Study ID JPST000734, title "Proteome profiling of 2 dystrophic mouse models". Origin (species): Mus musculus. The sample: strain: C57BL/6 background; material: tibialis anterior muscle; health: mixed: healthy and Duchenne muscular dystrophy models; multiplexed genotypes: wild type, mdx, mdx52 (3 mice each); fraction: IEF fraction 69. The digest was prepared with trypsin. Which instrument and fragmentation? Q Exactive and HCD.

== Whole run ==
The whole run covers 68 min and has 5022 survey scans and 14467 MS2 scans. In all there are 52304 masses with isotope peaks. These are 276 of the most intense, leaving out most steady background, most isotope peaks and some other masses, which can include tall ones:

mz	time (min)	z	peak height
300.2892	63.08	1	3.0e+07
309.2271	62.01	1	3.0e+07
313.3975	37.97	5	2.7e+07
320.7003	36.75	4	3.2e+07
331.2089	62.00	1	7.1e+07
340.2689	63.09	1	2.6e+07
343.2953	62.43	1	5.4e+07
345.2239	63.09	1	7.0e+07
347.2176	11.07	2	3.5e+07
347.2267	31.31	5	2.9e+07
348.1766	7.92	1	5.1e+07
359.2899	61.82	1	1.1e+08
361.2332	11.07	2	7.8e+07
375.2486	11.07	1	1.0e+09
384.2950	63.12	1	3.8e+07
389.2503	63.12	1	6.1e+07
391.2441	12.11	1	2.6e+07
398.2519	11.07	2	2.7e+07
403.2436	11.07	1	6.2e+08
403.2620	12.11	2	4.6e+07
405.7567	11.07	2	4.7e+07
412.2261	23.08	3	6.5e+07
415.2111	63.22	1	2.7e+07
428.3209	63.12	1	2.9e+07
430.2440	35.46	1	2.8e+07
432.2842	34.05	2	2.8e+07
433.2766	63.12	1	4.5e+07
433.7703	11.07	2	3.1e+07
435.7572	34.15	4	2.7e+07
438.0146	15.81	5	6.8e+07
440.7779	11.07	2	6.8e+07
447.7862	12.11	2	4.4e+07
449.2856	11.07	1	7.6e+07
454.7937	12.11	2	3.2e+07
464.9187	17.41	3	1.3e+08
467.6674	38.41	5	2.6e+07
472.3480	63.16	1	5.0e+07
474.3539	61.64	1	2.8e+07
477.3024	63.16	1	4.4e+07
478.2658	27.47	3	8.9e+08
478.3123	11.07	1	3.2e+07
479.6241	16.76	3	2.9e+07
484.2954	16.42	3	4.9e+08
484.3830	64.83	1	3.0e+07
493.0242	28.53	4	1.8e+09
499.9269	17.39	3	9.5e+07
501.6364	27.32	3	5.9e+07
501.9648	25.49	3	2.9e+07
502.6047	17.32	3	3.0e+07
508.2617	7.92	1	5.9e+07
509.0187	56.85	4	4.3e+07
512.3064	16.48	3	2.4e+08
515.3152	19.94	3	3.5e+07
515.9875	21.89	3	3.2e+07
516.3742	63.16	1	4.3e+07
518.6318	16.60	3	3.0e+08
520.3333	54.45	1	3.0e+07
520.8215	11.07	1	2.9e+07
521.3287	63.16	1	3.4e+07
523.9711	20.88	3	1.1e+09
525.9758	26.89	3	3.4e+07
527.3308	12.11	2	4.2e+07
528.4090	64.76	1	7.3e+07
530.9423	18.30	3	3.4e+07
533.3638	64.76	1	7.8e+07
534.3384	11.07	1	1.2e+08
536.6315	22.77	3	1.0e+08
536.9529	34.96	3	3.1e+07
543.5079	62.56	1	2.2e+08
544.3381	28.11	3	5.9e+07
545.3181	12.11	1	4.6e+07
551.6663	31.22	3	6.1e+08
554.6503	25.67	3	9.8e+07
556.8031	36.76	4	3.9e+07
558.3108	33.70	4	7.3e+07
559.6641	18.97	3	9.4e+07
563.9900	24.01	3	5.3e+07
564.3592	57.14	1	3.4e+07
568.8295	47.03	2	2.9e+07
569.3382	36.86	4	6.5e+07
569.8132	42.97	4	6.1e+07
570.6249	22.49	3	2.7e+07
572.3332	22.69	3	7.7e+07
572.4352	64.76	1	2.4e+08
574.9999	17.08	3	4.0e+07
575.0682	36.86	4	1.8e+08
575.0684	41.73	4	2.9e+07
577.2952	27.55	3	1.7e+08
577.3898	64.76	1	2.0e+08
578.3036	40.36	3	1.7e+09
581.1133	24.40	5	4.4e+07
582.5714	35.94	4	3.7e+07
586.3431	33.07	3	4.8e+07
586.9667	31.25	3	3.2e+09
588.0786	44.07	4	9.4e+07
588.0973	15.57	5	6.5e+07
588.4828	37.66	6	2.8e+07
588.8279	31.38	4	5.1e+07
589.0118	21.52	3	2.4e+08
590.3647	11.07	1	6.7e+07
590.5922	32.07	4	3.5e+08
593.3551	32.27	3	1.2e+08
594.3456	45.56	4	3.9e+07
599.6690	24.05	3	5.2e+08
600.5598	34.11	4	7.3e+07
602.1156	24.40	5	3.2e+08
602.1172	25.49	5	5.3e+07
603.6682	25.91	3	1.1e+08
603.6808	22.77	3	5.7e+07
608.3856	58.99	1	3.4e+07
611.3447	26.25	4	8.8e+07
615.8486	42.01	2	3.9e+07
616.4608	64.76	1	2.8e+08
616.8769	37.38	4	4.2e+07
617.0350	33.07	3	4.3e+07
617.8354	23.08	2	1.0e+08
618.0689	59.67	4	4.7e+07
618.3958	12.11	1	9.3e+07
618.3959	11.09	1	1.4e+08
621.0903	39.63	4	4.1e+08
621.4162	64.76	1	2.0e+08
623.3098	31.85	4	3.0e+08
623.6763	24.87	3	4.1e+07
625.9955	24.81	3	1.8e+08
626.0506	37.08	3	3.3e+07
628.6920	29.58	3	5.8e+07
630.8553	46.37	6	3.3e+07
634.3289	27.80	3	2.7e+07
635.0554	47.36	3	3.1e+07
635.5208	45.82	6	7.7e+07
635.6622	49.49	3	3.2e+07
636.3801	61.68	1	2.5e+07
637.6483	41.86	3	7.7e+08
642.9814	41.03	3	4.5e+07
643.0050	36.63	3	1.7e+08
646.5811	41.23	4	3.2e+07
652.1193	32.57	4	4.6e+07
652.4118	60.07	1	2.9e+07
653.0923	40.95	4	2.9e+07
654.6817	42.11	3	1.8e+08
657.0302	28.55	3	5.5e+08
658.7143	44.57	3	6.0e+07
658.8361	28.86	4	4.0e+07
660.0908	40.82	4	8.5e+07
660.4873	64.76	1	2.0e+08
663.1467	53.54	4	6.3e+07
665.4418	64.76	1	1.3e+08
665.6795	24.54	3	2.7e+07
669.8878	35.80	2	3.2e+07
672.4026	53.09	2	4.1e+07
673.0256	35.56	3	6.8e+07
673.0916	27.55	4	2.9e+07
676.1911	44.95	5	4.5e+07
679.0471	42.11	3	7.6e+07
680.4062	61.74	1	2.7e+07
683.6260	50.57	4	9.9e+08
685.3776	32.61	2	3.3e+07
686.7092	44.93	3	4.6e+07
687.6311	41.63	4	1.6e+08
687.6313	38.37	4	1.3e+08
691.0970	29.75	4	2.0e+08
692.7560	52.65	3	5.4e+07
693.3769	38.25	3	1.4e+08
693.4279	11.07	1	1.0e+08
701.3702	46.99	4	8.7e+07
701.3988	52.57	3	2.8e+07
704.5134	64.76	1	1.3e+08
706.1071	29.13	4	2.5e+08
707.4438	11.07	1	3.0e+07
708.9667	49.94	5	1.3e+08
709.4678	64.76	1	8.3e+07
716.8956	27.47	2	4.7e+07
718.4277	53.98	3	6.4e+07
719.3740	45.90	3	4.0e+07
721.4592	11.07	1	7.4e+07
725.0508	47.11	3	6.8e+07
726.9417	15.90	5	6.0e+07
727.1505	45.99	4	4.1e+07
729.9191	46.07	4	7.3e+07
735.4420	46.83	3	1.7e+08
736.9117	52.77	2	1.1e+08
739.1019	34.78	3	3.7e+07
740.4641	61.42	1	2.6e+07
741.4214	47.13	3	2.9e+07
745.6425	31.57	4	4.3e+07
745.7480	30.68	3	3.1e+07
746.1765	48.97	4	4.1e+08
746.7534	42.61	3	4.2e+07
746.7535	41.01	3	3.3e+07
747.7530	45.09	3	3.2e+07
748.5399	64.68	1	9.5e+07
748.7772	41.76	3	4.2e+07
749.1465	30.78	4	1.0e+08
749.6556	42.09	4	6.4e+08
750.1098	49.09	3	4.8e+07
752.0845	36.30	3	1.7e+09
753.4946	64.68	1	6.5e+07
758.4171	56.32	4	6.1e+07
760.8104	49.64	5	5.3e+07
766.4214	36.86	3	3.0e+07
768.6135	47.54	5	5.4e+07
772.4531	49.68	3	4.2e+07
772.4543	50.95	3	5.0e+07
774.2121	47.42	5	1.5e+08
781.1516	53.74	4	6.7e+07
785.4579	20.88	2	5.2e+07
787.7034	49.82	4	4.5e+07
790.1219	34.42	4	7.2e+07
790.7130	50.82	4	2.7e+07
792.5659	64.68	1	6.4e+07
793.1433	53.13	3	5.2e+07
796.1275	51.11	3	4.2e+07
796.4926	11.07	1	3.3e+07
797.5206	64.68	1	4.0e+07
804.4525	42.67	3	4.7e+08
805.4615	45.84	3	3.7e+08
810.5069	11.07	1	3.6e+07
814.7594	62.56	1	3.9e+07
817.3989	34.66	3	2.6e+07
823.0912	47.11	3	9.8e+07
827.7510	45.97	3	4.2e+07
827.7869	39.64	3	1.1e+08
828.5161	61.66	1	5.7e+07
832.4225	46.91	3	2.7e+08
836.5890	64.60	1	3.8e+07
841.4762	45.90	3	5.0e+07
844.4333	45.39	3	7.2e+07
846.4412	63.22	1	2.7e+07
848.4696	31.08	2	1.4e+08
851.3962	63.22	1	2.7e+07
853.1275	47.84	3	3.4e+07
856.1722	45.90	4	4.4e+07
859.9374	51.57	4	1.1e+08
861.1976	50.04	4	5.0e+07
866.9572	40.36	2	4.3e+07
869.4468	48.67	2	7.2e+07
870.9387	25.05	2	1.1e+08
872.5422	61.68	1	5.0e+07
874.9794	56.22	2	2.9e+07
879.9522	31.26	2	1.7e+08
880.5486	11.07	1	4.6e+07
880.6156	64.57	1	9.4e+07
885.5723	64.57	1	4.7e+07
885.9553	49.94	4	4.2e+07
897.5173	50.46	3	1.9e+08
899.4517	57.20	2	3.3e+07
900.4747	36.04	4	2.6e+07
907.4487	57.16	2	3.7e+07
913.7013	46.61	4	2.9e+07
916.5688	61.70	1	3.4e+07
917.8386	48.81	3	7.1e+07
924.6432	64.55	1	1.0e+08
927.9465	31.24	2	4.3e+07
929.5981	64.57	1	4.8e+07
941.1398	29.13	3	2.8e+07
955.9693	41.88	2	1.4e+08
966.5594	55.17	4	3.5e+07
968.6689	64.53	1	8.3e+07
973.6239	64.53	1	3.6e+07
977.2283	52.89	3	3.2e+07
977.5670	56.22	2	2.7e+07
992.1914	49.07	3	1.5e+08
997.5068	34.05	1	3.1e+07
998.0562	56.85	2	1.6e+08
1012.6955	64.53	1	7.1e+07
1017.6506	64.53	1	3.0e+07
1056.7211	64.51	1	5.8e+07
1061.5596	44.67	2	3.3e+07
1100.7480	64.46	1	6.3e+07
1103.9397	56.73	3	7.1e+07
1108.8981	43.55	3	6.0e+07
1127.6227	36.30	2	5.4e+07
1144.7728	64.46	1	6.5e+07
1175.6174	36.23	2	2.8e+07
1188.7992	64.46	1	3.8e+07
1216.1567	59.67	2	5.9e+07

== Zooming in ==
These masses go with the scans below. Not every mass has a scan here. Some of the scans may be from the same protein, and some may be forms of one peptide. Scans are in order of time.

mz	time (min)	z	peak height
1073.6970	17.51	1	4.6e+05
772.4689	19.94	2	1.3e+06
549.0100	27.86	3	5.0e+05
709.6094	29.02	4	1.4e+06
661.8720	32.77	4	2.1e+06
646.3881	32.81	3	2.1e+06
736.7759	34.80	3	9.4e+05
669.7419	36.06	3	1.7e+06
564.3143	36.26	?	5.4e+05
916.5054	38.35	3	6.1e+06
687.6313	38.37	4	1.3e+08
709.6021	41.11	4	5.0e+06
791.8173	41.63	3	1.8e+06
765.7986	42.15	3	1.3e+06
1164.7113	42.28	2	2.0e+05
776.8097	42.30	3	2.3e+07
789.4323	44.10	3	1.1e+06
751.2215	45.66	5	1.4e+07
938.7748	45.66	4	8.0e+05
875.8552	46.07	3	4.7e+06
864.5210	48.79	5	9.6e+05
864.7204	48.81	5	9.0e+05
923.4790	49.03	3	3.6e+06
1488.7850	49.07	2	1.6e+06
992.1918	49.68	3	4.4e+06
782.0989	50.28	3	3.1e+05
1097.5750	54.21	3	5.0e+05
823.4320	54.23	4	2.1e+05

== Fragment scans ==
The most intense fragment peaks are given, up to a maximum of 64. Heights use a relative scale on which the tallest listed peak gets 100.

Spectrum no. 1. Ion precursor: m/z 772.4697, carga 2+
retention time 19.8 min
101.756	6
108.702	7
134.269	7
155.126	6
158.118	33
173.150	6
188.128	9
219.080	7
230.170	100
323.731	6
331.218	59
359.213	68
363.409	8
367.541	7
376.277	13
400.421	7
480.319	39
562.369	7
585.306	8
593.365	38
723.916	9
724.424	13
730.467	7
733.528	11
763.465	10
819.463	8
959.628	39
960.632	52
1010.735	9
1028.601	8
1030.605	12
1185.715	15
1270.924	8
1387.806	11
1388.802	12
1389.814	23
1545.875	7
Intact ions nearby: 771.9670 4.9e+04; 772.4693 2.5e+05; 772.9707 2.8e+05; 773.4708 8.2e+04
What each peak is:
230.170,whole tag
331.218,a1
359.213,b1
376.277,y1
480.319,y4++
585.306,b3
593.365,y6++
733.528,y2
763.465,precursor-H2O++
959.628,y4
1185.715,y6
Peptide candidates:
1. [+229.1629]-EPEPEK[+229.1629]K[+229.1629] (likely)
Protein: Titin (Ttn, A2ASS6), if the peptide is right

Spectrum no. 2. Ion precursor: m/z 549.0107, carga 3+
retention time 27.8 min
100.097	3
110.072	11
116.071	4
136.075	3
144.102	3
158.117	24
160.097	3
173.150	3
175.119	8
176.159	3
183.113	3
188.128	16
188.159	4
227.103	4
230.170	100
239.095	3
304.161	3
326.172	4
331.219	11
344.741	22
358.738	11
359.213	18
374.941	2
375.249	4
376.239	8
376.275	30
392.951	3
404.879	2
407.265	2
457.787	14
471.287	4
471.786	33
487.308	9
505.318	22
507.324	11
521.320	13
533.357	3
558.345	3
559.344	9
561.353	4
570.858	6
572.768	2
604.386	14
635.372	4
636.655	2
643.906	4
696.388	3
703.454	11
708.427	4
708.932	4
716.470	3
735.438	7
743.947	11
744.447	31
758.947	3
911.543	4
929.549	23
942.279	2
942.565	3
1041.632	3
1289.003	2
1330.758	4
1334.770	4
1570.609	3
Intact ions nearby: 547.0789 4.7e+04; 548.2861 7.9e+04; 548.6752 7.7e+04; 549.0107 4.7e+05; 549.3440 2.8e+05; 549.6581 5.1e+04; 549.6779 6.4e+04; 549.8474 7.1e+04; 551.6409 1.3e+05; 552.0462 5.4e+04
What each peak is:
230.170,whole tag
326.172,internal PEV
331.219,a1
358.738,b2++
359.213,b1
376.275,y1
407.265,b3++
471.786,b4++
487.308,y2-H2O
505.318,y2
521.320,b5++
570.858,b6++
604.386,y3
635.372,b7++
643.906,y7++
703.454,y4
716.470,b2
911.543,y6-H2O
929.549,y6
942.565,b4
1041.632,b5
Peptide candidates:
1. [+229.1629]-EK[+229.1629]PEVVEK[+229.1629] (confident)
Protein: Titin (Ttn, A2ASS6)

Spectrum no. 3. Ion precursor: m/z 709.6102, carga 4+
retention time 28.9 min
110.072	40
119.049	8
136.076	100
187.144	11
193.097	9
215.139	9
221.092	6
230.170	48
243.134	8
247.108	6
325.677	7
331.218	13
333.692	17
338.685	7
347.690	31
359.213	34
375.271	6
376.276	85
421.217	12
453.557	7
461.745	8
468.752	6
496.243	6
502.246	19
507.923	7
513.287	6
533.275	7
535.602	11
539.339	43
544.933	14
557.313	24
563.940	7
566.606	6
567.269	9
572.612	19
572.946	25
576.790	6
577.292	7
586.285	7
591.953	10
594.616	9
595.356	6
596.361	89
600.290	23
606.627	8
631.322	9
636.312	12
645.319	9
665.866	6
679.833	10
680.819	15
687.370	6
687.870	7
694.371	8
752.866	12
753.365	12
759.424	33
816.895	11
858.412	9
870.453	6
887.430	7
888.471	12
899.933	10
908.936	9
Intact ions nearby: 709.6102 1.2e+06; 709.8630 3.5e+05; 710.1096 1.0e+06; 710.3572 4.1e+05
What each peak is:
110.072,immonium H
136.076,immonium Y
187.144,internal TL-CO
193.097,internal YG-CO
215.139,internal TL
221.092,internal YG
230.170,whole tag
243.134,internal LE
331.218,a1
338.685,b4-H2O++
347.690,b4++
359.213,b1
376.276,y1
461.745,b6++
502.246,b11+++
533.275,b7++
539.339,y2
544.933,b12+++
557.313,b3
576.790,b8++
577.292,b8++ 13C
596.361,y3
636.312,b9-H2O++
645.319,b9++
679.833,b10-H2O++
694.371,b4
752.866,b11++
753.365,b11++ 13C
759.424,y4
816.895,b12++
858.412,b13-H2O++
870.453,y5-H2O
888.471,y5
908.936,b14-H2O++
Peptide candidates:
1. [+229.1629]-EPTHVEE[+14.0157]SHSQQTTLEYGYK[+229.1629] (possible)
2. [+229.1629]-EPTHVE[+14.0157]ESHSQQTTLEYGYK[+229.1629] (possible)
Protein: Titin (Ttn, A2ASS6)

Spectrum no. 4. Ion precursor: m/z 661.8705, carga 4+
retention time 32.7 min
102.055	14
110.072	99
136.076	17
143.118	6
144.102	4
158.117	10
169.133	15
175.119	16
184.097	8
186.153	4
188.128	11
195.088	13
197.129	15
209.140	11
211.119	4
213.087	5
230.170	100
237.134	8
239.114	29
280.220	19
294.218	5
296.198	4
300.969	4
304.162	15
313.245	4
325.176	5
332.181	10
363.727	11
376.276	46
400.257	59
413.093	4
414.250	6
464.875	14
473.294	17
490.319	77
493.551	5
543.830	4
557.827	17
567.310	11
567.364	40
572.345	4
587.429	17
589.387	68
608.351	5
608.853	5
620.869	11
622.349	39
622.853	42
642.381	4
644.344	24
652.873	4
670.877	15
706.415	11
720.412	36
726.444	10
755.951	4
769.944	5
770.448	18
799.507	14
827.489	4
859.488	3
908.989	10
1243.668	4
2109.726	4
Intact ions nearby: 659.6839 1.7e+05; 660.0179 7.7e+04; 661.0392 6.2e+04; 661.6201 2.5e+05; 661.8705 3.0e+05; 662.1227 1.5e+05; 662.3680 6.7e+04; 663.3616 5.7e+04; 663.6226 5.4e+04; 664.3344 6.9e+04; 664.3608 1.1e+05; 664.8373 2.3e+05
What each peak is:
102.055,immonium E
110.072,immonium H
136.076,immonium Y
169.133,internal PV-CO
197.129,internal PV
209.140,internal HV-CO
211.119,internal TH-CO
213.087,internal PD
230.170,whole tag
237.134,internal HV
239.114,internal TH
294.218,b1++
296.198,internal PVV
363.727,y4++
376.276,y1
400.257,b3++
414.250,y5++
473.294,y2-NH3
490.319,y2
557.827,b5++
587.429,b1
589.387,y3
622.349,b6++
622.853,b6++ 13C
670.877,b7++
720.412,b8++
726.444,y4
769.944,b9++
770.448,b9++ 13C
799.507,b3
827.489,y5
908.989,b11++
Peptide candidates:
1. [+229.1629]-K[+229.1629]PDSK[+100.0160]EPVVYDTHVNK[+229.1629] isolated at M+1 (probable)
Protein: Titin (Ttn, A2ASS6)

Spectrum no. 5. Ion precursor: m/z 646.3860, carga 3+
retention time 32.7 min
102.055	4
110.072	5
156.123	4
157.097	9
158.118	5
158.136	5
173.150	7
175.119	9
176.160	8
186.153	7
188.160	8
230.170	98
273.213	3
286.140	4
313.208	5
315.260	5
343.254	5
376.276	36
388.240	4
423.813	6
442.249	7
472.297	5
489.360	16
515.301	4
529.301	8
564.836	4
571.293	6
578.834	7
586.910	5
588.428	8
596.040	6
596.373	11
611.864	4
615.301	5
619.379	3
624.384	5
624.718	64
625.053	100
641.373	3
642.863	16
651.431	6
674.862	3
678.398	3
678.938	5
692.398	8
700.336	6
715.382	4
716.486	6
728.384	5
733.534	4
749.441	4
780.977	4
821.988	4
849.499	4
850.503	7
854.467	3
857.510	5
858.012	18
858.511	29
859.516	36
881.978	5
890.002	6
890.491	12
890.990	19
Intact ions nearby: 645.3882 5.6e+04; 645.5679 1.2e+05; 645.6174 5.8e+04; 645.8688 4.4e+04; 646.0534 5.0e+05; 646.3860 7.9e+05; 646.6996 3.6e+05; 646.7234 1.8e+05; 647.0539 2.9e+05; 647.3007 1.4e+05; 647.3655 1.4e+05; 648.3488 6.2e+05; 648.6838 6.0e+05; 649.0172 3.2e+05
What each peak is:
102.055,immonium E
230.170,whole tag
376.276,y1
442.249,b2-CH4SO
489.360,y2
571.293,b3-CH4SO
586.910,y6++
588.428,y3
624.718,precursor-CH4SO+++
625.053,precursor-CH4SO+++ 13C
651.431,y7++
674.862,b7++
700.336,b4-CH4SO
716.486,y4
Peptide candidates:
1. [+229.1629]-M[+15.9949]EEEK[+229.1629]VQVIK[+229.1629] isolated at M+1 (probable)
Protein: Titin (Ttn, A2ASS6)

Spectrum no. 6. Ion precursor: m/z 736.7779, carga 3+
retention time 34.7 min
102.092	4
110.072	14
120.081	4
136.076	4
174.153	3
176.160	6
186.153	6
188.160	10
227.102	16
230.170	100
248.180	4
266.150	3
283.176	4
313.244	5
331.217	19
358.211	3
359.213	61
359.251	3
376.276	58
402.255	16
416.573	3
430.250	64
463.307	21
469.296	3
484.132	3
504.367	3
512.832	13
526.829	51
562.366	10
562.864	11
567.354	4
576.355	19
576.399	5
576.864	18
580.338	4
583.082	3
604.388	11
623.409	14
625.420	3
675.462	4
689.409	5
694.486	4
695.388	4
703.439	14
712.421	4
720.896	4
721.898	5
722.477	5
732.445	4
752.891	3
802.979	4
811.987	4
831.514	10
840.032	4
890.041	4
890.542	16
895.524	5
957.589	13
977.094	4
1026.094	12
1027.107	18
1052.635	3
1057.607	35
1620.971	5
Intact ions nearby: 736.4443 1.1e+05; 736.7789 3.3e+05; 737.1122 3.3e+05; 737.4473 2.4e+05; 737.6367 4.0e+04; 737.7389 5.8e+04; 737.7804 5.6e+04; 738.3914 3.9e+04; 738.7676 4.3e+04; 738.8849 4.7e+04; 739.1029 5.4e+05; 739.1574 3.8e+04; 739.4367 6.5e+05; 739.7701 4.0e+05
What each peak is:
227.102,internal PE
230.170,whole tag
266.150,internal APP
331.217,a1
358.211,y3-NH3++
359.213,b1
359.251,y1-NH3
376.276,y1
402.255,a2
430.250,b2
526.829,b6++
567.354,b7-H2O++
604.388,y2
623.409,internal PPAK[+229.1629]
625.420,internal PAK[+229.1629]V
689.409,b9++
695.388,b5
722.477,internal PPAK[+229.1629]V
732.445,y3
802.979,b11++
831.514,y4
890.041,y11++
1057.607,y6
Peptide candidates:
1. [+229.1629]-EAPPAK[+229.1629]VPEVQK[+100.0160]K[+229.1629] (probable)
Protein: Titin (Ttn, A2ASS6)

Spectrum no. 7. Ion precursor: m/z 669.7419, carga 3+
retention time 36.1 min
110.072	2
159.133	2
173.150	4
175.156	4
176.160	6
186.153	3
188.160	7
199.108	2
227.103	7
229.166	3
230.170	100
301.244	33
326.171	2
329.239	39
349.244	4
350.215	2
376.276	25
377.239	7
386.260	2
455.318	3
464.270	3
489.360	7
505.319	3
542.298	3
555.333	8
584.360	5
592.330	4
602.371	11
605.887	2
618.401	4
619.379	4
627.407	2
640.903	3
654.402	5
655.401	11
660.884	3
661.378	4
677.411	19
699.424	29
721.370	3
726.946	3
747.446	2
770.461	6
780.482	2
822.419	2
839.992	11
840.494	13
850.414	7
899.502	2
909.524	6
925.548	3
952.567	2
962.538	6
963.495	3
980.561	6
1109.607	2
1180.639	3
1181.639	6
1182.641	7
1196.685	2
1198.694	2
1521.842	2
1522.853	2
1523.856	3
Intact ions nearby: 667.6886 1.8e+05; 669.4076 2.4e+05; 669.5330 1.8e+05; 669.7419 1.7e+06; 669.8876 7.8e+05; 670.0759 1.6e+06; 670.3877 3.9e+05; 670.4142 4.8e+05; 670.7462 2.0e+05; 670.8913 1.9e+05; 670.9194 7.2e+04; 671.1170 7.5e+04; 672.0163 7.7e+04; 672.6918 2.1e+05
What each peak is:
199.108,internal PE-CO
227.103,internal PE
230.170,whole tag
301.244,a1
326.171,internal PEV
329.239,b1
350.215,y4++
376.276,y1
455.318,internal PK[+229.1629]
505.319,y2
555.333,b3
584.360,y3-H2O
602.371,y3
619.379,b7++
654.402,b4
655.401,internal PK[+229.1629]EA
677.411,y8++
699.424,y4
726.946,y9++
770.461,y5
780.482,internal PEVPK[+229.1629]
839.992,y11++
840.494,y11++ 13C
899.502,y6
909.524,internal PEVPK[+229.1629]E
Peptide candidates:
1. [+229.1629]-VPEVPK[+229.1629]EAPPEK[+229.1629] (confident)
Protein: Titin (Ttn, A2ASS6)

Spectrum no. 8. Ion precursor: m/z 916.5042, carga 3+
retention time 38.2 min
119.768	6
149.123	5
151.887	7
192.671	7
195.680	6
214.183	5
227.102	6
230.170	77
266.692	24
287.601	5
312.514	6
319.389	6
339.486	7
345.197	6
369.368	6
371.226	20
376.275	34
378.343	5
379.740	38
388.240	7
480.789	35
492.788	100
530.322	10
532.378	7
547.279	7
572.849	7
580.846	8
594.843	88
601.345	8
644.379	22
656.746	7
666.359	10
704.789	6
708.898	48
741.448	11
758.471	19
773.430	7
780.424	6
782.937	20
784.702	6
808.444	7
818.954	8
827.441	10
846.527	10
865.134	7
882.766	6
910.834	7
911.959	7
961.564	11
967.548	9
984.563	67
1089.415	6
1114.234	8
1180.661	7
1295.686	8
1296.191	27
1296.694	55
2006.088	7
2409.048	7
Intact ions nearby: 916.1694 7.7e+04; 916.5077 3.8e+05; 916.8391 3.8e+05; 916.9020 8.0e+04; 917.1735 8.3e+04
What each peak is:
227.102,internal EP
230.170,whole tag
266.692,y2++
371.226,y4-NH3++
376.275,y1
379.740,y4++
480.789,b4++
492.788,y6++
530.322,b5++
532.378,y2
594.843,b6++
644.379,b7++
666.359,y9++
708.898,b8++
741.448,y4-NH3
758.471,y4
773.430,b9-H2O++
846.527,b3
910.834,precursor-NH3+++
967.548,y6-NH3
984.563,y6
Peptide candidates:
1. [+229.1629]-C[+57.0215]K[+229.1629]VNVEVEFAEPEPERK[+229.1629] (confident)
Protein: Titin (Ttn, A2ASS6)

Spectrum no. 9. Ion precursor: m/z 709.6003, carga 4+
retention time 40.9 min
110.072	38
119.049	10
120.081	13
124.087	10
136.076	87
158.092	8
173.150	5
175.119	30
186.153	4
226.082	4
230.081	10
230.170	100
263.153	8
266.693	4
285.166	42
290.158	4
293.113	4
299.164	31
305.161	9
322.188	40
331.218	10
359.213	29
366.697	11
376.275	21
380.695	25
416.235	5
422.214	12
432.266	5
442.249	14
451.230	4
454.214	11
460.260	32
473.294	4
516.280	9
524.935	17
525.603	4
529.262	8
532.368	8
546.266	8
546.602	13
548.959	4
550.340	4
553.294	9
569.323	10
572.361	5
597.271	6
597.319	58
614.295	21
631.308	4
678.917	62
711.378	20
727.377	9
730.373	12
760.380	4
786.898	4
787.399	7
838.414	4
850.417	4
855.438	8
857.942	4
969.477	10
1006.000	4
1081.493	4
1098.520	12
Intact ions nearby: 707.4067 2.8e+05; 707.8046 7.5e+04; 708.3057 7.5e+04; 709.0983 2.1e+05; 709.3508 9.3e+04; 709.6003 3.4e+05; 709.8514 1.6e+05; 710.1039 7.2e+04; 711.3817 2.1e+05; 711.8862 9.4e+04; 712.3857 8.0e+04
What each peak is:
110.072,immonium H
120.081,immonium F
136.076,immonium Y
158.092,y1-NH3
175.119,y1
230.170,whole tag
290.158,b3-H2O++
293.113,internal YE
299.164,b3++
305.161,y2-NH3
322.188,y2
331.218,a1
359.213,b1
380.695,b4++
432.266,a2
442.249,b2-H2O
451.230,y3
454.214,b5++
460.260,b2
473.294,internal DK[+229.1629]
569.323,a3
572.361,internal VDK[+229.1629]
597.271,y4-NH3
597.319,b3
614.295,y4
727.377,y5
760.380,b4
838.414,y6-NH3
855.438,y6
857.942,y11++
969.477,y7
1081.493,y8-NH3
1098.520,y8
Peptide candidates:
1. [+229.1629]-ETHYM[+15.9949]VDK[+229.1629]C[+57.0215]VENQIYEFR (confident)
Protein: Titin (Ttn, A2ASS6)

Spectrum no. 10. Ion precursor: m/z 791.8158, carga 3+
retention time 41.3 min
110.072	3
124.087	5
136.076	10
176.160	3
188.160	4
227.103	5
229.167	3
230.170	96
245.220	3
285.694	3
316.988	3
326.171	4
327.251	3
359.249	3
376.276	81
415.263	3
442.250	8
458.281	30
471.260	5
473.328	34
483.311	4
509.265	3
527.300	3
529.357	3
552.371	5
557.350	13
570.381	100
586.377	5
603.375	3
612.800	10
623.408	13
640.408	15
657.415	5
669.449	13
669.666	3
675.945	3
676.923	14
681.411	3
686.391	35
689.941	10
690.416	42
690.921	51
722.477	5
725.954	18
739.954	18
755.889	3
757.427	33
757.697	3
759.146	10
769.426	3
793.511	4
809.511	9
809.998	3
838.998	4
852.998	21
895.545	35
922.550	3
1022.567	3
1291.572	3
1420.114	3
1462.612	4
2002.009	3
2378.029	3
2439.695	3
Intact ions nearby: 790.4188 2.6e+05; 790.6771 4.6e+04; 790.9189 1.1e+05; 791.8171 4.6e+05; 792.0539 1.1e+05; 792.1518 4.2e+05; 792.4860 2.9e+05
What each peak is:
227.103,internal PE
230.170,whole tag
285.694,y3++
326.171,internal VPE
359.249,y1-NH3
376.276,y1
458.281,b1
473.328,y2
529.357,a2
552.371,y3-H2O
557.350,b2
570.381,y3
623.408,internal PPAK[+229.1629]
669.449,y4
681.411,b8-H2O++
686.391,b3
690.416,b8++
690.921,b8++ 13C
722.477,internal PPAK[+229.1629]V
739.954,b9++
757.427,b4
852.998,b11++
895.545,y6
1022.567,b7
Peptide candidates:
1. [+229.1629]-K[+100.0160]VEAPPAK[+229.1629]VPEVPPK[+229.1629] (probable)
Protein: a variant or close relative of Titin (Ttn, A2ASS6)

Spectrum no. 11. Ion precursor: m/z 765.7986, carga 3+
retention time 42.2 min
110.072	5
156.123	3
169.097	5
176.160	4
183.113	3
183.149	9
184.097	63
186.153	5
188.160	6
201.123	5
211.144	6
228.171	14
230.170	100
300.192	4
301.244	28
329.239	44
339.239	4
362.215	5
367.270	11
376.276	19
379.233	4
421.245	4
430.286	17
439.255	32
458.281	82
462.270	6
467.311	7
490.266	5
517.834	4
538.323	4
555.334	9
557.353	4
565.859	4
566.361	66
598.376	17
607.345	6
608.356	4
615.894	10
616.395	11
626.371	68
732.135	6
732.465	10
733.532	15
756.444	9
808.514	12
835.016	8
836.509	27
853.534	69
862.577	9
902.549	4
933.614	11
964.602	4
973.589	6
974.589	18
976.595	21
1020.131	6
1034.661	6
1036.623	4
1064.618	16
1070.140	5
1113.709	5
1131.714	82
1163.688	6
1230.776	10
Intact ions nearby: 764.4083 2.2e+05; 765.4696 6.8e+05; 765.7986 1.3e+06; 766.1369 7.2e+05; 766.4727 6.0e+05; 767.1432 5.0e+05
What each peak is:
169.097,internal PA
183.149,internal PL-CO
211.144,internal PL
230.170,whole tag
301.244,a1
329.239,b1
367.270,y2++
376.276,y1
379.233,internal PAPL
430.286,a2
439.255,internal PLK[+100.0160]
458.281,b2
467.311,y4++
517.834,y5++
538.323,internal PLK[+100.0160]V
555.334,b3
557.353,y6-H2O++
566.361,y6++
598.376,a4
607.345,internal PAPLK[+100.0160]
608.356,b4-H2O
615.894,y7++
616.395,y7++ 13C
626.371,b4
733.532,y2
756.444,internal PTAEK[+229.1629]
808.514,a6
835.016,y10++
836.509,b6
862.577,y3
933.614,y4
1034.661,y5
1036.623,a7
1064.618,b7
1113.709,y6-H2O
1131.714,y6
1163.688,b8
1230.776,y7
Peptide candidates:
1. [+229.1629]-VEPAPLK[+100.0160]VPTAEK[+229.1629]K[+229.1629] isolated at M+1 (probable)
Protein: Titin (Ttn, A2ASS6)

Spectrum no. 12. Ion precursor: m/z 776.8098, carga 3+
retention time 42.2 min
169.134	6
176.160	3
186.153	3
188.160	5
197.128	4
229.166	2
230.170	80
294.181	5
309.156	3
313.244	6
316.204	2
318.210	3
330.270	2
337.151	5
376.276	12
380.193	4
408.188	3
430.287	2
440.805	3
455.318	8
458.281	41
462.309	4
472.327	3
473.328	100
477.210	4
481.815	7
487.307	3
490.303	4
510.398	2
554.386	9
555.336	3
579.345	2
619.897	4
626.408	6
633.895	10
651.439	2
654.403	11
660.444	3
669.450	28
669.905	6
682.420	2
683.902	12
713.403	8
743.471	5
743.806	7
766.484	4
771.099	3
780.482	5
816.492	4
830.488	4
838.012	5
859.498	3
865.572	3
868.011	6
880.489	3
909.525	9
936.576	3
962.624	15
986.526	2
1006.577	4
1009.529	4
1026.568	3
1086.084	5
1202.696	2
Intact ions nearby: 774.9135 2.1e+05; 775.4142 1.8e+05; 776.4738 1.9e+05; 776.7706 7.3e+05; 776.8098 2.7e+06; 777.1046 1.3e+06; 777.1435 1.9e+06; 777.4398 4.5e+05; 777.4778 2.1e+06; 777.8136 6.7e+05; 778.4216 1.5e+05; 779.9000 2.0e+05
What each peak is:
169.134,internal PV-CO
197.128,internal PV
230.170,whole tag
294.181,internal PVP
376.276,y1
430.287,a1
455.318,y2-H2O
458.281,b1
473.328,y2
481.815,y7++
487.307,internal EK[+229.1629]
490.303,internal PPVPV
554.386,y3-H2O
555.336,b2
626.408,a3
651.439,y4-H2O
654.403,b3
660.444,y8++
669.450,y4
683.902,b7++
713.403,internal PEEK[+229.1629]
780.482,y10-H2O++
830.488,b10++
838.012,y11++
865.572,y6
880.489,b5
909.525,internal PVPEEK[+229.1629]
962.624,y7
Peptide candidates:
1. [+229.1629]-K[+100.0160]PVPEEK[+229.1629]PPVPVPK[+229.1629] (probable)
Protein: Titin (Ttn, A2ASS6)

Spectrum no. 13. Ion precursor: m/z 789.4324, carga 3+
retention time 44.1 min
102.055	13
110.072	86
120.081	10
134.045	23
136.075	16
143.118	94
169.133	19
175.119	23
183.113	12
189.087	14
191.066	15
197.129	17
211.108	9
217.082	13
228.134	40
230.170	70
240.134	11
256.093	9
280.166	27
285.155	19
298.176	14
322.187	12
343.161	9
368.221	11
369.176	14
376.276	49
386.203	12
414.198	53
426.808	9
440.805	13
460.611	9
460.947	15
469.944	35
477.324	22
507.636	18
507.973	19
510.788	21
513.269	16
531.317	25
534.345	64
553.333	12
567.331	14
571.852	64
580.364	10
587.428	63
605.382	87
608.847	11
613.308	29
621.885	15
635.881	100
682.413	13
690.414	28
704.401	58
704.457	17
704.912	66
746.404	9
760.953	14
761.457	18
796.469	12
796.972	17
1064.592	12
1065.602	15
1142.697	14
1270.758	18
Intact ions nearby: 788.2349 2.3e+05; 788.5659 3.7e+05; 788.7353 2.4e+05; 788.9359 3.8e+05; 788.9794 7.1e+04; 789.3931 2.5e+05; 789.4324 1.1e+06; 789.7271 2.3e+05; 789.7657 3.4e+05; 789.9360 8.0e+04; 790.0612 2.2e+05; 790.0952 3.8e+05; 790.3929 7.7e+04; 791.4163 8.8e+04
What each peak is:
102.055,immonium E
110.072,immonium H
120.081,immonium F
134.045,y1
191.066,y2
230.170,whole tag
280.166,internal PVT-H2O
298.176,internal PVT
322.187,internal HLA
440.805,b4++
571.852,b6++
587.428,b1
635.881,b7++
760.953,b9++
761.457,b9++ 13C
796.469,b10++
796.972,b10++ 13C
1142.697,b6
1270.758,b7
Peptide candidates:
1. [+229.1629]-K[+229.1629]PPVFDQHLAPVTASEGD (confident)
Protein: Titin (Ttn, A2ASS6)

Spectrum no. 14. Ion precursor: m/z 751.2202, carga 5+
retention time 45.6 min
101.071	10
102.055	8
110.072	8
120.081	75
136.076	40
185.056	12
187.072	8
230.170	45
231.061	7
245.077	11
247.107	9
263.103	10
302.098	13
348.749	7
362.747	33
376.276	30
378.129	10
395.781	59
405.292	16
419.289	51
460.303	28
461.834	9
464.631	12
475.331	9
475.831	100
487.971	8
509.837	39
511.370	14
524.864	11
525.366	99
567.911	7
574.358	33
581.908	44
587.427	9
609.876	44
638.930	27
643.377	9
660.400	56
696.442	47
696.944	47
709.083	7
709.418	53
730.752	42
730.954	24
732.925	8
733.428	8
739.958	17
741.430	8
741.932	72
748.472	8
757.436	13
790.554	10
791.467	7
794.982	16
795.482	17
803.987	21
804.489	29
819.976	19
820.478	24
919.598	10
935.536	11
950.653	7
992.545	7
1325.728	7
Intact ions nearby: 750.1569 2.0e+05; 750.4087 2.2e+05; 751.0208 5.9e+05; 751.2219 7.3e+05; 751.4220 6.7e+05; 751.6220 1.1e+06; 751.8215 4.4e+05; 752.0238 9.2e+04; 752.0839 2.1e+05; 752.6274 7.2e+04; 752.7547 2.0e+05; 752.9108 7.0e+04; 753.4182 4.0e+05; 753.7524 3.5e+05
What each peak is:
101.071,immonium Q
102.055,immonium E
110.072,immonium H
120.081,immonium F
136.076,immonium Y
187.072,internal EG
230.170,whole tag
231.061,internal DD
245.077,internal DE
263.103,internal FD
302.098,internal DEG
362.747,b2++
376.276,y1
378.129,internal FDD
395.781,y3++
419.289,b3++
460.303,y4++
464.631,b8+++
475.831,b4++
509.837,y5++
525.366,b5++
574.358,y6++
581.908,b6++
587.427,b1
609.876,y7++
638.930,b7++
660.400,y8++
696.442,b8++
696.944,b8++ 13C
730.954,b9-H2O++
732.925,y9-H2O++
733.428,y9-H2O++ 13C
739.958,b9++
741.932,y9++
790.554,y3
791.467,y10++
794.982,b10-H2O++
795.482,b10-H2O++ 13C
803.987,b10++
804.489,b10++ 13C
819.976,y11++
820.478,y11++ 13C
919.598,y4
950.653,b4
992.545,b13++
Peptide candidates:
1. [+229.1629]-K[+229.1629]HILVINDSQFDDEGVYTAEVEGK[+229.1629]K[+229.1629] isolated at M+1 (confident)
Protein: Titin (Ttn, A2ASS6)

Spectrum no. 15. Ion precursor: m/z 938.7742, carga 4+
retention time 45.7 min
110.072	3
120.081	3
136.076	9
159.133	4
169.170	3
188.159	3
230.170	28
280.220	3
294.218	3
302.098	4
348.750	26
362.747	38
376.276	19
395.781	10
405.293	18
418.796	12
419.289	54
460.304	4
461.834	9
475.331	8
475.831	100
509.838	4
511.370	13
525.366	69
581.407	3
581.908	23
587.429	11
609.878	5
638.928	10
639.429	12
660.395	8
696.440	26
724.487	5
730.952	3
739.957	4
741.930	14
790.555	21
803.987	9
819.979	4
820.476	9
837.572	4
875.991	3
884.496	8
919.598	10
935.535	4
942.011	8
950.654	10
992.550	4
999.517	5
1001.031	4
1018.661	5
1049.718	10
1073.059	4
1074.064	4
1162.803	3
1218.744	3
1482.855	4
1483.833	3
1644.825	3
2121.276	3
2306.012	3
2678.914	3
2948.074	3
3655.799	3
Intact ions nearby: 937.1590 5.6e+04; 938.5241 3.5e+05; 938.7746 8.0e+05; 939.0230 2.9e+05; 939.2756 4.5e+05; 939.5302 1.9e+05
What each peak is:
110.072,immonium H
120.081,immonium F
136.076,immonium Y
230.170,whole tag
294.218,b1++
302.098,internal DEG
362.747,b2++
376.276,y1
395.781,y3++
419.289,b3++
460.304,y4++
475.831,b4++
509.838,y5++
525.366,b5++
581.908,b6++
587.429,b1
609.878,y7++
638.928,b7++
639.429,b7++ 13C
660.395,y8++
696.440,b8++
724.487,b2
730.952,b9-H2O++
739.957,b9++
741.930,y9++
790.555,y3
803.987,b10++
819.979,y11++
820.476,y11++ 13C
837.572,b3
875.991,y12-NH3++
884.496,y12++
919.598,y4
942.011,y13++
950.654,b4
992.550,b13++
999.517,y14++
1018.661,y5
1049.718,b5
1073.059,y15++
1162.803,b6
1218.744,y7
1482.855,y9
Peptide candidates:
1. [+229.1629]-K[+229.1629]HILVINDSQFDDEGVYTAEVEGK[+229.1629]K[+229.1629] isolated at M+1 (confident)
Protein: Titin (Ttn, A2ASS6)

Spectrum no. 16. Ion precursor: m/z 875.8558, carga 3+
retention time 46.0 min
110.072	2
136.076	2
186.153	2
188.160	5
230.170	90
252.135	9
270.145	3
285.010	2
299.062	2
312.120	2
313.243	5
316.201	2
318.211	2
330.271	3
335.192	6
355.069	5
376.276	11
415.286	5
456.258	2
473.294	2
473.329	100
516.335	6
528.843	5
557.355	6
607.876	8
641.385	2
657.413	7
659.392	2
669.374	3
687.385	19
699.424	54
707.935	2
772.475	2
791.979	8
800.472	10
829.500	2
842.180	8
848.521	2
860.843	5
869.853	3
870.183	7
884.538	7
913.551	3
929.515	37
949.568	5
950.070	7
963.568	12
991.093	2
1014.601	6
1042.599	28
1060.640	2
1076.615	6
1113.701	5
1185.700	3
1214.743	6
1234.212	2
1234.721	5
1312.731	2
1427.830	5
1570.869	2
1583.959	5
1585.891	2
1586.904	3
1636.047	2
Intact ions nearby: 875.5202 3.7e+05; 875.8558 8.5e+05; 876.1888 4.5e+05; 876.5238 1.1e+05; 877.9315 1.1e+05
What each peak is:
230.170,whole tag
252.135,internal PAT-H2O
270.145,internal PAT
335.192,b4-H2O++
376.276,y1
415.286,internal GK[+229.1629]
456.258,b6-H2O++
473.329,y2
516.335,internal TGK[+229.1629]
528.843,y5++
557.355,y6++
607.876,y7++
641.385,internal GK[+229.1629]PE
657.413,y8++
659.392,a4
669.374,b4-H2O
687.385,b4
699.424,y4
707.935,y9++
772.475,a5
791.979,y11++
800.472,b5
848.521,y12++
869.853,precursor-NH3+++
870.183,precursor-NH3+++ 13C
929.515,b6
963.568,b14++
1014.601,a7
1042.599,b7
1076.615,b16++
1113.701,y6
1214.743,y7
Peptide candidates:
1. [+229.1629]-AGTK[+100.0160]IELPATVTGK[+229.1629]PEPK[+229.1629] isolated at M+1 (probable)
Protein: Titin (Ttn, A2ASS6)

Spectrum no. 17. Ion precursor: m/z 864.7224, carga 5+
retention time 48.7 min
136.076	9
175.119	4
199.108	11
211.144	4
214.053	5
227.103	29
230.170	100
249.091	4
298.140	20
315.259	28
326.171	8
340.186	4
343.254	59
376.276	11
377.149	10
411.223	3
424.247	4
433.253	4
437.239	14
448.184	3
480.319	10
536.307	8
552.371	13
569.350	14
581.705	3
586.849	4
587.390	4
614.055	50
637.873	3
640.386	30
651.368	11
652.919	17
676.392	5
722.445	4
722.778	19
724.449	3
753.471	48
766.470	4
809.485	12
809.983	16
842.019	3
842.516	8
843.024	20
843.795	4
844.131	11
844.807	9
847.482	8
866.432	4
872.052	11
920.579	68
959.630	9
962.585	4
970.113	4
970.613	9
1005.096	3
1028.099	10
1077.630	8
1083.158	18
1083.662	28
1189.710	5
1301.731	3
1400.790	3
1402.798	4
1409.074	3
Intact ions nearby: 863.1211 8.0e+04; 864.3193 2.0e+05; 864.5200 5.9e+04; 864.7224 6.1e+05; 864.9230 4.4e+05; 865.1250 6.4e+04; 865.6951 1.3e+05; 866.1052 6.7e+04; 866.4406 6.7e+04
What each peak is:
199.108,internal TP
211.144,internal IP
227.103,internal PE
230.170,whole tag
298.140,internal PEA
315.259,a1
326.171,internal EVP
340.186,internal PLE
343.254,b1
376.276,y1
411.223,internal PEAI
437.239,internal PPLE
480.319,y4++
536.307,internal PPLEV
552.371,internal PPK[+229.1629]
569.350,b3
581.705,y9+++
614.055,y10+++
640.386,b4
652.919,b8++
722.445,y13+++
722.778,y13+++ 13C
753.471,b5
809.485,b11++
809.983,b11++ 13C
872.052,y9++
920.579,y10++
959.630,y4
970.113,y11++
970.613,y11++ 13C
1083.158,y13++
1083.662,y13++ 13C
Peptide candidates:
1. [+229.1629]-IPEAIPPK[+229.1629]PESPPLEVPEVPPK[+229.1629]EVTPEK[+229.1629]K[+229.1629] isolated at M+2 (probable)
Protein: Titin (Ttn, A2ASS6)

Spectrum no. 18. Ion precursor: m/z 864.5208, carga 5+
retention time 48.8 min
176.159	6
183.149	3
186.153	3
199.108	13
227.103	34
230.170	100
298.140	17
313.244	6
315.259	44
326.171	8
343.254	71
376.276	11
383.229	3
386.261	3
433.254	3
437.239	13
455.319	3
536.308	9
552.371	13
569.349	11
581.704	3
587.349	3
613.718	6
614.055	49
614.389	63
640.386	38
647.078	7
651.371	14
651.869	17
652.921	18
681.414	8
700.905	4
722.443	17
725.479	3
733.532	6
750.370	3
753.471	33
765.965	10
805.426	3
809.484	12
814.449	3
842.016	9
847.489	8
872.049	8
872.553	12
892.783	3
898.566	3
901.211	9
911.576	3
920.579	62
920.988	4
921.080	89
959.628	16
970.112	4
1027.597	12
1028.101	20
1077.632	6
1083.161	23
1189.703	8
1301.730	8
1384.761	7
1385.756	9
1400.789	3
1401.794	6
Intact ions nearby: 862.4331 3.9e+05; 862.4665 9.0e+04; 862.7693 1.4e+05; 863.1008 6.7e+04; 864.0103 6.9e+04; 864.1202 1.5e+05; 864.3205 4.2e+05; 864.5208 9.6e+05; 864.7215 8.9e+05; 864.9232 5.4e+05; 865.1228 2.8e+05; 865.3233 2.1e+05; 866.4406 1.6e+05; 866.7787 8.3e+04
What each peak is:
199.108,internal TP
227.103,internal PE
230.170,whole tag
298.140,internal PEA
315.259,a1
326.171,internal EVP
343.254,b1
376.276,y1
437.239,internal PPLE
455.319,internal PK[+229.1629]
536.308,internal PPLEV
552.371,internal PPK[+229.1629]
569.349,b3
581.704,y9+++
614.055,y10+++
614.389,y10+++ 13C
640.386,b4
647.078,y11+++
652.921,b8++
681.414,internal PK[+229.1629]PE
722.443,y13+++
725.479,a5
733.532,y2
753.471,b5
765.965,b10++
809.484,b11++
872.049,y9++
872.553,y9++ 13C
911.576,y10-H2O++
920.579,y10++
921.080,y10++ 13C
959.628,y4
970.112,y11++
1027.597,b15++
1028.101,b15++ 13C
1083.161,y13++
Peptide candidates:
1. [+229.1629]-IPEAIPPK[+229.1629]PESPPLEVPEVPPK[+229.1629]EVTPEK[+229.1629]K[+229.1629] isolated at M+1 (confident)
Protein: Titin (Ttn, A2ASS6)

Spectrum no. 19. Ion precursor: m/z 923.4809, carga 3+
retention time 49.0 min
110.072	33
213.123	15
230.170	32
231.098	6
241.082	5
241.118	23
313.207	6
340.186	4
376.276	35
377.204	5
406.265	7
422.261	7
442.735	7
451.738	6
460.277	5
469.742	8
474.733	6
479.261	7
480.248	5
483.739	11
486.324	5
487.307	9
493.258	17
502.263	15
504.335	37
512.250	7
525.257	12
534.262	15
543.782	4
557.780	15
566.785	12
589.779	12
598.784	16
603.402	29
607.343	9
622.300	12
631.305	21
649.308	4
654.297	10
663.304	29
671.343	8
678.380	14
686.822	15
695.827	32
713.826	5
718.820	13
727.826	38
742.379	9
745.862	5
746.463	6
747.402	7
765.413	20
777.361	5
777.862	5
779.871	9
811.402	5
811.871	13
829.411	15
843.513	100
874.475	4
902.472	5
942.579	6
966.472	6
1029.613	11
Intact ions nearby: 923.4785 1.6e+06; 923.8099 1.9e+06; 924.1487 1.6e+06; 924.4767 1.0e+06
What each peak is:
110.072,immonium H
213.123,internal PE[+14.0157]-CO
230.170,whole tag
231.098,internal TE
241.118,internal PE[+14.0157]
340.186,internal VPE[+14.0157]
376.276,y1
377.204,b1
422.261,y5++
460.277,b2-CH4SO
474.733,b6-H2O++
483.739,b6++
486.324,y2-H2O
487.307,y2-NH3
504.335,y2
525.257,b7-H2O++
534.262,b7++
589.779,b8-H2O++
598.784,b8++
603.402,y3
607.343,b3-CH4SO
654.297,b9-H2O++
663.304,b9++
671.343,b3
678.380,b4-CH4SO
718.820,b10-H2O++
727.826,b10++
742.379,b4
746.463,y4
765.413,b5-CH4SO
777.361,b11++
777.862,b11++ 13C
811.402,b5-H2O
811.871,b12-H2O++
829.411,b5
843.513,y5
902.472,b6-CH4SO
942.579,y6
966.472,b6
1029.613,y7
Peptide candidates:
1. [+229.1629]-M[+15.9949]FFASHTEEEVSVSVPE[+14.0157]VQK[+229.1629] (probable)
Protein: Titin (Ttn, A2ASS6)

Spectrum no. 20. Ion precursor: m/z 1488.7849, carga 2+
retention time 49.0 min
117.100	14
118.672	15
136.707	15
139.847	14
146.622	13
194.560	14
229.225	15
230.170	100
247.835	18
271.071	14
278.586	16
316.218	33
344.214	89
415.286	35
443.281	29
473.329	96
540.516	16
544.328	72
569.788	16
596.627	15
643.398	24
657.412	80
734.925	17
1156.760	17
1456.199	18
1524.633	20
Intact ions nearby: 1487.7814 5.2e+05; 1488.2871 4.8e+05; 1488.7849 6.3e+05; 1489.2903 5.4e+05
What each peak is:
230.170,whole tag
316.218,a1
344.214,b1
415.286,a2
443.281,b2
473.329,y2
544.328,b3
643.398,b4
657.412,y4
Peptide candidates:
1. [+229.1629]-NVTVIEGESVTLEC[+57.0215]HISGYPSPK[+229.1629] isolated at M+2 (probable)
Protein: Titin (Ttn, A2ASS6)

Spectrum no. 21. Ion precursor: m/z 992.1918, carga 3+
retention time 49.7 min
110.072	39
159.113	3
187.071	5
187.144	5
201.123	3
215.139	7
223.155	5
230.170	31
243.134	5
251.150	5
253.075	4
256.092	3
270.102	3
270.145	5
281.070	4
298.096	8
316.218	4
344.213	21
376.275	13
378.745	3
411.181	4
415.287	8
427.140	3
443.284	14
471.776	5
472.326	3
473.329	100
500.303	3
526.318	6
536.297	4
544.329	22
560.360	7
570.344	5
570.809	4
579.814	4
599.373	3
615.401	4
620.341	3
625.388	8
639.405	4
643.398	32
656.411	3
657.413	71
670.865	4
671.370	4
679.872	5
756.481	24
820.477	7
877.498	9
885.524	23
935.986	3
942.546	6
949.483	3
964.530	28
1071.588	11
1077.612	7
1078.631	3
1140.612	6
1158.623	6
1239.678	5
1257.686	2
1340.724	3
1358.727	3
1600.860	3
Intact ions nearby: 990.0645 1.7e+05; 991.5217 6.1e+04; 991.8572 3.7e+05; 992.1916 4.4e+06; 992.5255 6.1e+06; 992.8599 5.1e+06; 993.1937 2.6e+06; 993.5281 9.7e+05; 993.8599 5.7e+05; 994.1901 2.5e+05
What each peak is:
110.072,immonium H
187.071,internal EG
187.144,internal TL-CO
201.123,internal VT
215.139,internal TL
223.155,internal HI-CO
230.170,whole tag
243.134,internal IE
251.150,internal HI
270.102,internal C[+57.0215]H-CO
298.096,internal C[+57.0215]H
316.218,a1
344.213,b1
376.275,y1
411.181,internal C[+57.0215]HI
415.287,a2
427.140,internal EC[+57.0215]H
443.284,b2
473.329,y2
526.318,b3-H2O
544.329,b3
560.360,y3
615.401,a4
625.388,b4-H2O
639.405,y4-H2O
643.398,b4
657.413,y4
756.481,b5
820.477,y5
877.498,y6
885.524,b6
942.546,b7
949.483,b15++
964.530,y7
1071.588,b8
1077.612,y8
1140.612,b9-H2O
1158.623,b9
1239.678,b10-H2O
1257.686,b10
1340.724,b11-H2O
1358.727,b11
1600.860,b13
Peptide candidates:
1. [+229.1629]-NVTVIEGESVTLEC[+57.0215]HISGYPSPK[+229.1629] (confident)
Protein: Titin (Ttn, A2ASS6)

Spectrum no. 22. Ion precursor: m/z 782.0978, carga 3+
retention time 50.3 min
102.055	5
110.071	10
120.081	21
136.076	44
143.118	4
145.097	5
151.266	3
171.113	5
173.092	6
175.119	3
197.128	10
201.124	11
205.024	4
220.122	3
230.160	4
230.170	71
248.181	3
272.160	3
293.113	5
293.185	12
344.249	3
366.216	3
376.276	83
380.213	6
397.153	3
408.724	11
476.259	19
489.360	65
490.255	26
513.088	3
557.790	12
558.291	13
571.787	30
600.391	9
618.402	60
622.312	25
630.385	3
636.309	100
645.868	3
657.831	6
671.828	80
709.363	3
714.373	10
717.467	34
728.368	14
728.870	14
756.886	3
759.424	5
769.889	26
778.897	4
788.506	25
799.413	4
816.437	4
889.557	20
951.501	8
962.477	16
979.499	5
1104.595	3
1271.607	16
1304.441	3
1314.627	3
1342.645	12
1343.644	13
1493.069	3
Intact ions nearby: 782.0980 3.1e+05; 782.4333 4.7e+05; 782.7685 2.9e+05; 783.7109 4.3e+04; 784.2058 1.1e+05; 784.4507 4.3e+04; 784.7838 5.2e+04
What each peak is:
102.055,immonium E
136.076,immonium Y
143.118,internal AV-CO
145.097,internal TA-CO
171.113,internal AV
173.092,internal TA
230.170,whole tag
272.160,internal TAV
293.113,internal YE
376.276,y1
380.213,b4++
408.724,b5++
489.360,y2
490.255,b6++
571.787,b7++
600.391,y3-H2O
618.402,y3
636.309,b8++
671.828,b9++
717.467,y4
728.368,b10++
728.870,b10++ 13C
759.424,b4
769.889,b11-H2O++
778.897,b11++
788.506,y5
799.413,b5-NH3
816.437,b5
889.557,y6
962.477,b6-NH3
979.499,b6
1271.607,b8
1342.645,b9
1343.644,b9 13C
Peptide candidates:
1. [+229.1629]-RTE[+14.0157]EGYYEAITAVELK[+229.1629] (possible)
2. [+229.1629]-RTEE[+14.0157]GYYEAITAVELK[+229.1629] (unlikely)
3. [+229.1629]-R[+14.0157]TEEGYYEAITAVELK[+229.1629] (unlikely)
Protein: Titin (Ttn, A2ASS6)

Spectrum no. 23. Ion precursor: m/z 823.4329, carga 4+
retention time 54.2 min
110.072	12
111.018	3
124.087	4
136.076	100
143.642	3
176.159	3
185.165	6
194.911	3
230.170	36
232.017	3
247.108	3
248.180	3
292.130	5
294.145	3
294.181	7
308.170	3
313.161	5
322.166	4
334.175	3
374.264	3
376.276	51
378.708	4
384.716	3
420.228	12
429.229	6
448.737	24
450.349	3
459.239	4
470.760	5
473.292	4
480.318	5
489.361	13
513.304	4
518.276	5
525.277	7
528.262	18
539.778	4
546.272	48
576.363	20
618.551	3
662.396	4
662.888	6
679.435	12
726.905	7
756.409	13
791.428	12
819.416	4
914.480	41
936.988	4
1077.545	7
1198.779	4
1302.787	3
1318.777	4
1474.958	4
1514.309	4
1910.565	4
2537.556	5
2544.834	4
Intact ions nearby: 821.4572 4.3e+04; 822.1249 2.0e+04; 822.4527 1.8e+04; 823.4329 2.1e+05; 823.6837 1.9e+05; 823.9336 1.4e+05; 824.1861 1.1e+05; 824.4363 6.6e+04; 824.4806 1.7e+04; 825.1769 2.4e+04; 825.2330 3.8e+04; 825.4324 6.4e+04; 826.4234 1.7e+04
What each peak is:
136.076,immonium Y
230.170,whole tag
292.130,internal YQ
334.175,internal GYL
376.276,y1
459.239,b3
473.292,internal DK[+229.1629]
489.361,y2
518.276,a4
528.262,b4-H2O
546.272,b4
576.363,y5++
662.396,y7++
679.435,y3
726.905,y8++
756.409,b6
791.428,y9++
914.480,b8
936.988,y11++
1077.545,b9
Peptide candidates:
1. [+229.1629]-DGGSPITGYLVEYQEEGDK[+229.1629]DW[+3.9949]IK[+229.1629] (probable)
Protein: Titin (Ttn, A2ASS6)

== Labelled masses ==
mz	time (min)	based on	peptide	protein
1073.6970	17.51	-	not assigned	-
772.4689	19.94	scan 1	[+229.1629]-EPEPEK[+229.1629]K[+229.1629] (uncertain)	Ttn, if the peptide is right
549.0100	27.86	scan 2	[+229.1629]-EK[+229.1629]PEVVEK[+229.1629]	Ttn
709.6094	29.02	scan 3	[+229.1629]-EPTHVEE[+14.0157]SHSQQTTLEYGYK[+229.1629] (site uncertain)	Ttn
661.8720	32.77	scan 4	[+229.1629]-K[+229.1629]PDSK[+100.0160]EPVVYDTHVNK[+229.1629] isolated at M+1	Ttn
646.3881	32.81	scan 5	[+229.1629]-M[+15.9949]EEEK[+229.1629]VQVIK[+229.1629] isolated at M+1	Ttn
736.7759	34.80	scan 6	[+229.1629]-EAPPAK[+229.1629]VPEVQK[+100.0160]K[+229.1629]	Ttn
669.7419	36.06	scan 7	[+229.1629]-VPEVPK[+229.1629]EAPPEK[+229.1629]	Ttn
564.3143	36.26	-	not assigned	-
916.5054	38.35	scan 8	[+229.1629]-C[+57.0215]K[+229.1629]VNVEVEFAEPEPERK[+229.1629]	Ttn
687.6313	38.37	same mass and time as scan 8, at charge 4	[+229.1629]-C[+57.0215]K[+229.1629]VNVEVEFAEPEPERK[+229.1629]	Ttn
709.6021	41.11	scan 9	[+229.1629]-ETHYM[+15.9949]VDK[+229.1629]C[+57.0215]VENQIYEFR	Ttn
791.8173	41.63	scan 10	[+229.1629]-K[+100.0160]VEAPPAK[+229.1629]VPEVPPK[+229.1629]	a variant or close relative of Ttn
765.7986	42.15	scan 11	[+229.1629]-VEPAPLK[+100.0160]VPTAEK[+229.1629]K[+229.1629] isolated at M+1	Ttn
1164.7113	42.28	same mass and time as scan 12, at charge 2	[+229.1629]-K[+100.0160]PVPEEK[+229.1629]PPVPVPK[+229.1629]	Ttn
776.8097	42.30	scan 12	[+229.1629]-K[+100.0160]PVPEEK[+229.1629]PPVPVPK[+229.1629]	Ttn
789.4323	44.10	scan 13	[+229.1629]-K[+229.1629]PPVFDQHLAPVTASEGD	Ttn
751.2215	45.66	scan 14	[+229.1629]-K[+229.1629]HILVINDSQFDDEGVYTAEVEGK[+229.1629]K[+229.1629] isolated at M+1	Ttn
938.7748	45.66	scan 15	[+229.1629]-K[+229.1629]HILVINDSQFDDEGVYTAEVEGK[+229.1629]K[+229.1629] isolated at M+1	Ttn
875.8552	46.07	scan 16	[+229.1629]-AGTK[+100.0160]IELPATVTGK[+229.1629]PEPK[+229.1629] isolated at M+1	Ttn
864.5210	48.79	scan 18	[+229.1629]-IPEAIPPK[+229.1629]PESPPLEVPEVPPK[+229.1629]EVTPEK[+229.1629]K[+229.1629] isolated at M+1	Ttn
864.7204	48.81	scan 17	[+229.1629]-IPEAIPPK[+229.1629]PESPPLEVPEVPPK[+229.1629]EVTPEK[+229.1629]K[+229.1629] isolated at M+2	Ttn
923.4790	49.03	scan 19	[+229.1629]-M[+15.9949]FFASHTEEEVSVSVPE[+14.0157]VQK[+229.1629]	Ttn
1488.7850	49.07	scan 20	[+229.1629]-NVTVIEGESVTLEC[+57.0215]HISGYPSPK[+229.1629] isolated at M+2	Ttn
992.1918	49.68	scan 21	[+229.1629]-NVTVIEGESVTLEC[+57.0215]HISGYPSPK[+229.1629]	Ttn
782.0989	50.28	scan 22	[+229.1629]-RTE[+14.0157]EGYYEAITAVELK[+229.1629] (site uncertain)	Ttn
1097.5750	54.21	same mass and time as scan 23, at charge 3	[+229.1629]-DGGSPITGYLVEYQEEGDK[+229.1629]DW[+3.9949]IK[+229.1629]	Ttn
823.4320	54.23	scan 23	[+229.1629]-DGGSPITGYLVEYQEEGDK[+229.1629]DW[+3.9949]IK[+229.1629]	Ttn

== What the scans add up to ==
- Scans 2, 3, 4, 5, 6, 7, 8, 9, 10, 11, 12, 13, 14, 15, 16, 17, 18, 19, 20, 21, 22 and 23: 19 peptides of Titin (Ttn, A2ASS6) or of its close relatives. Scan 1 may belong here too.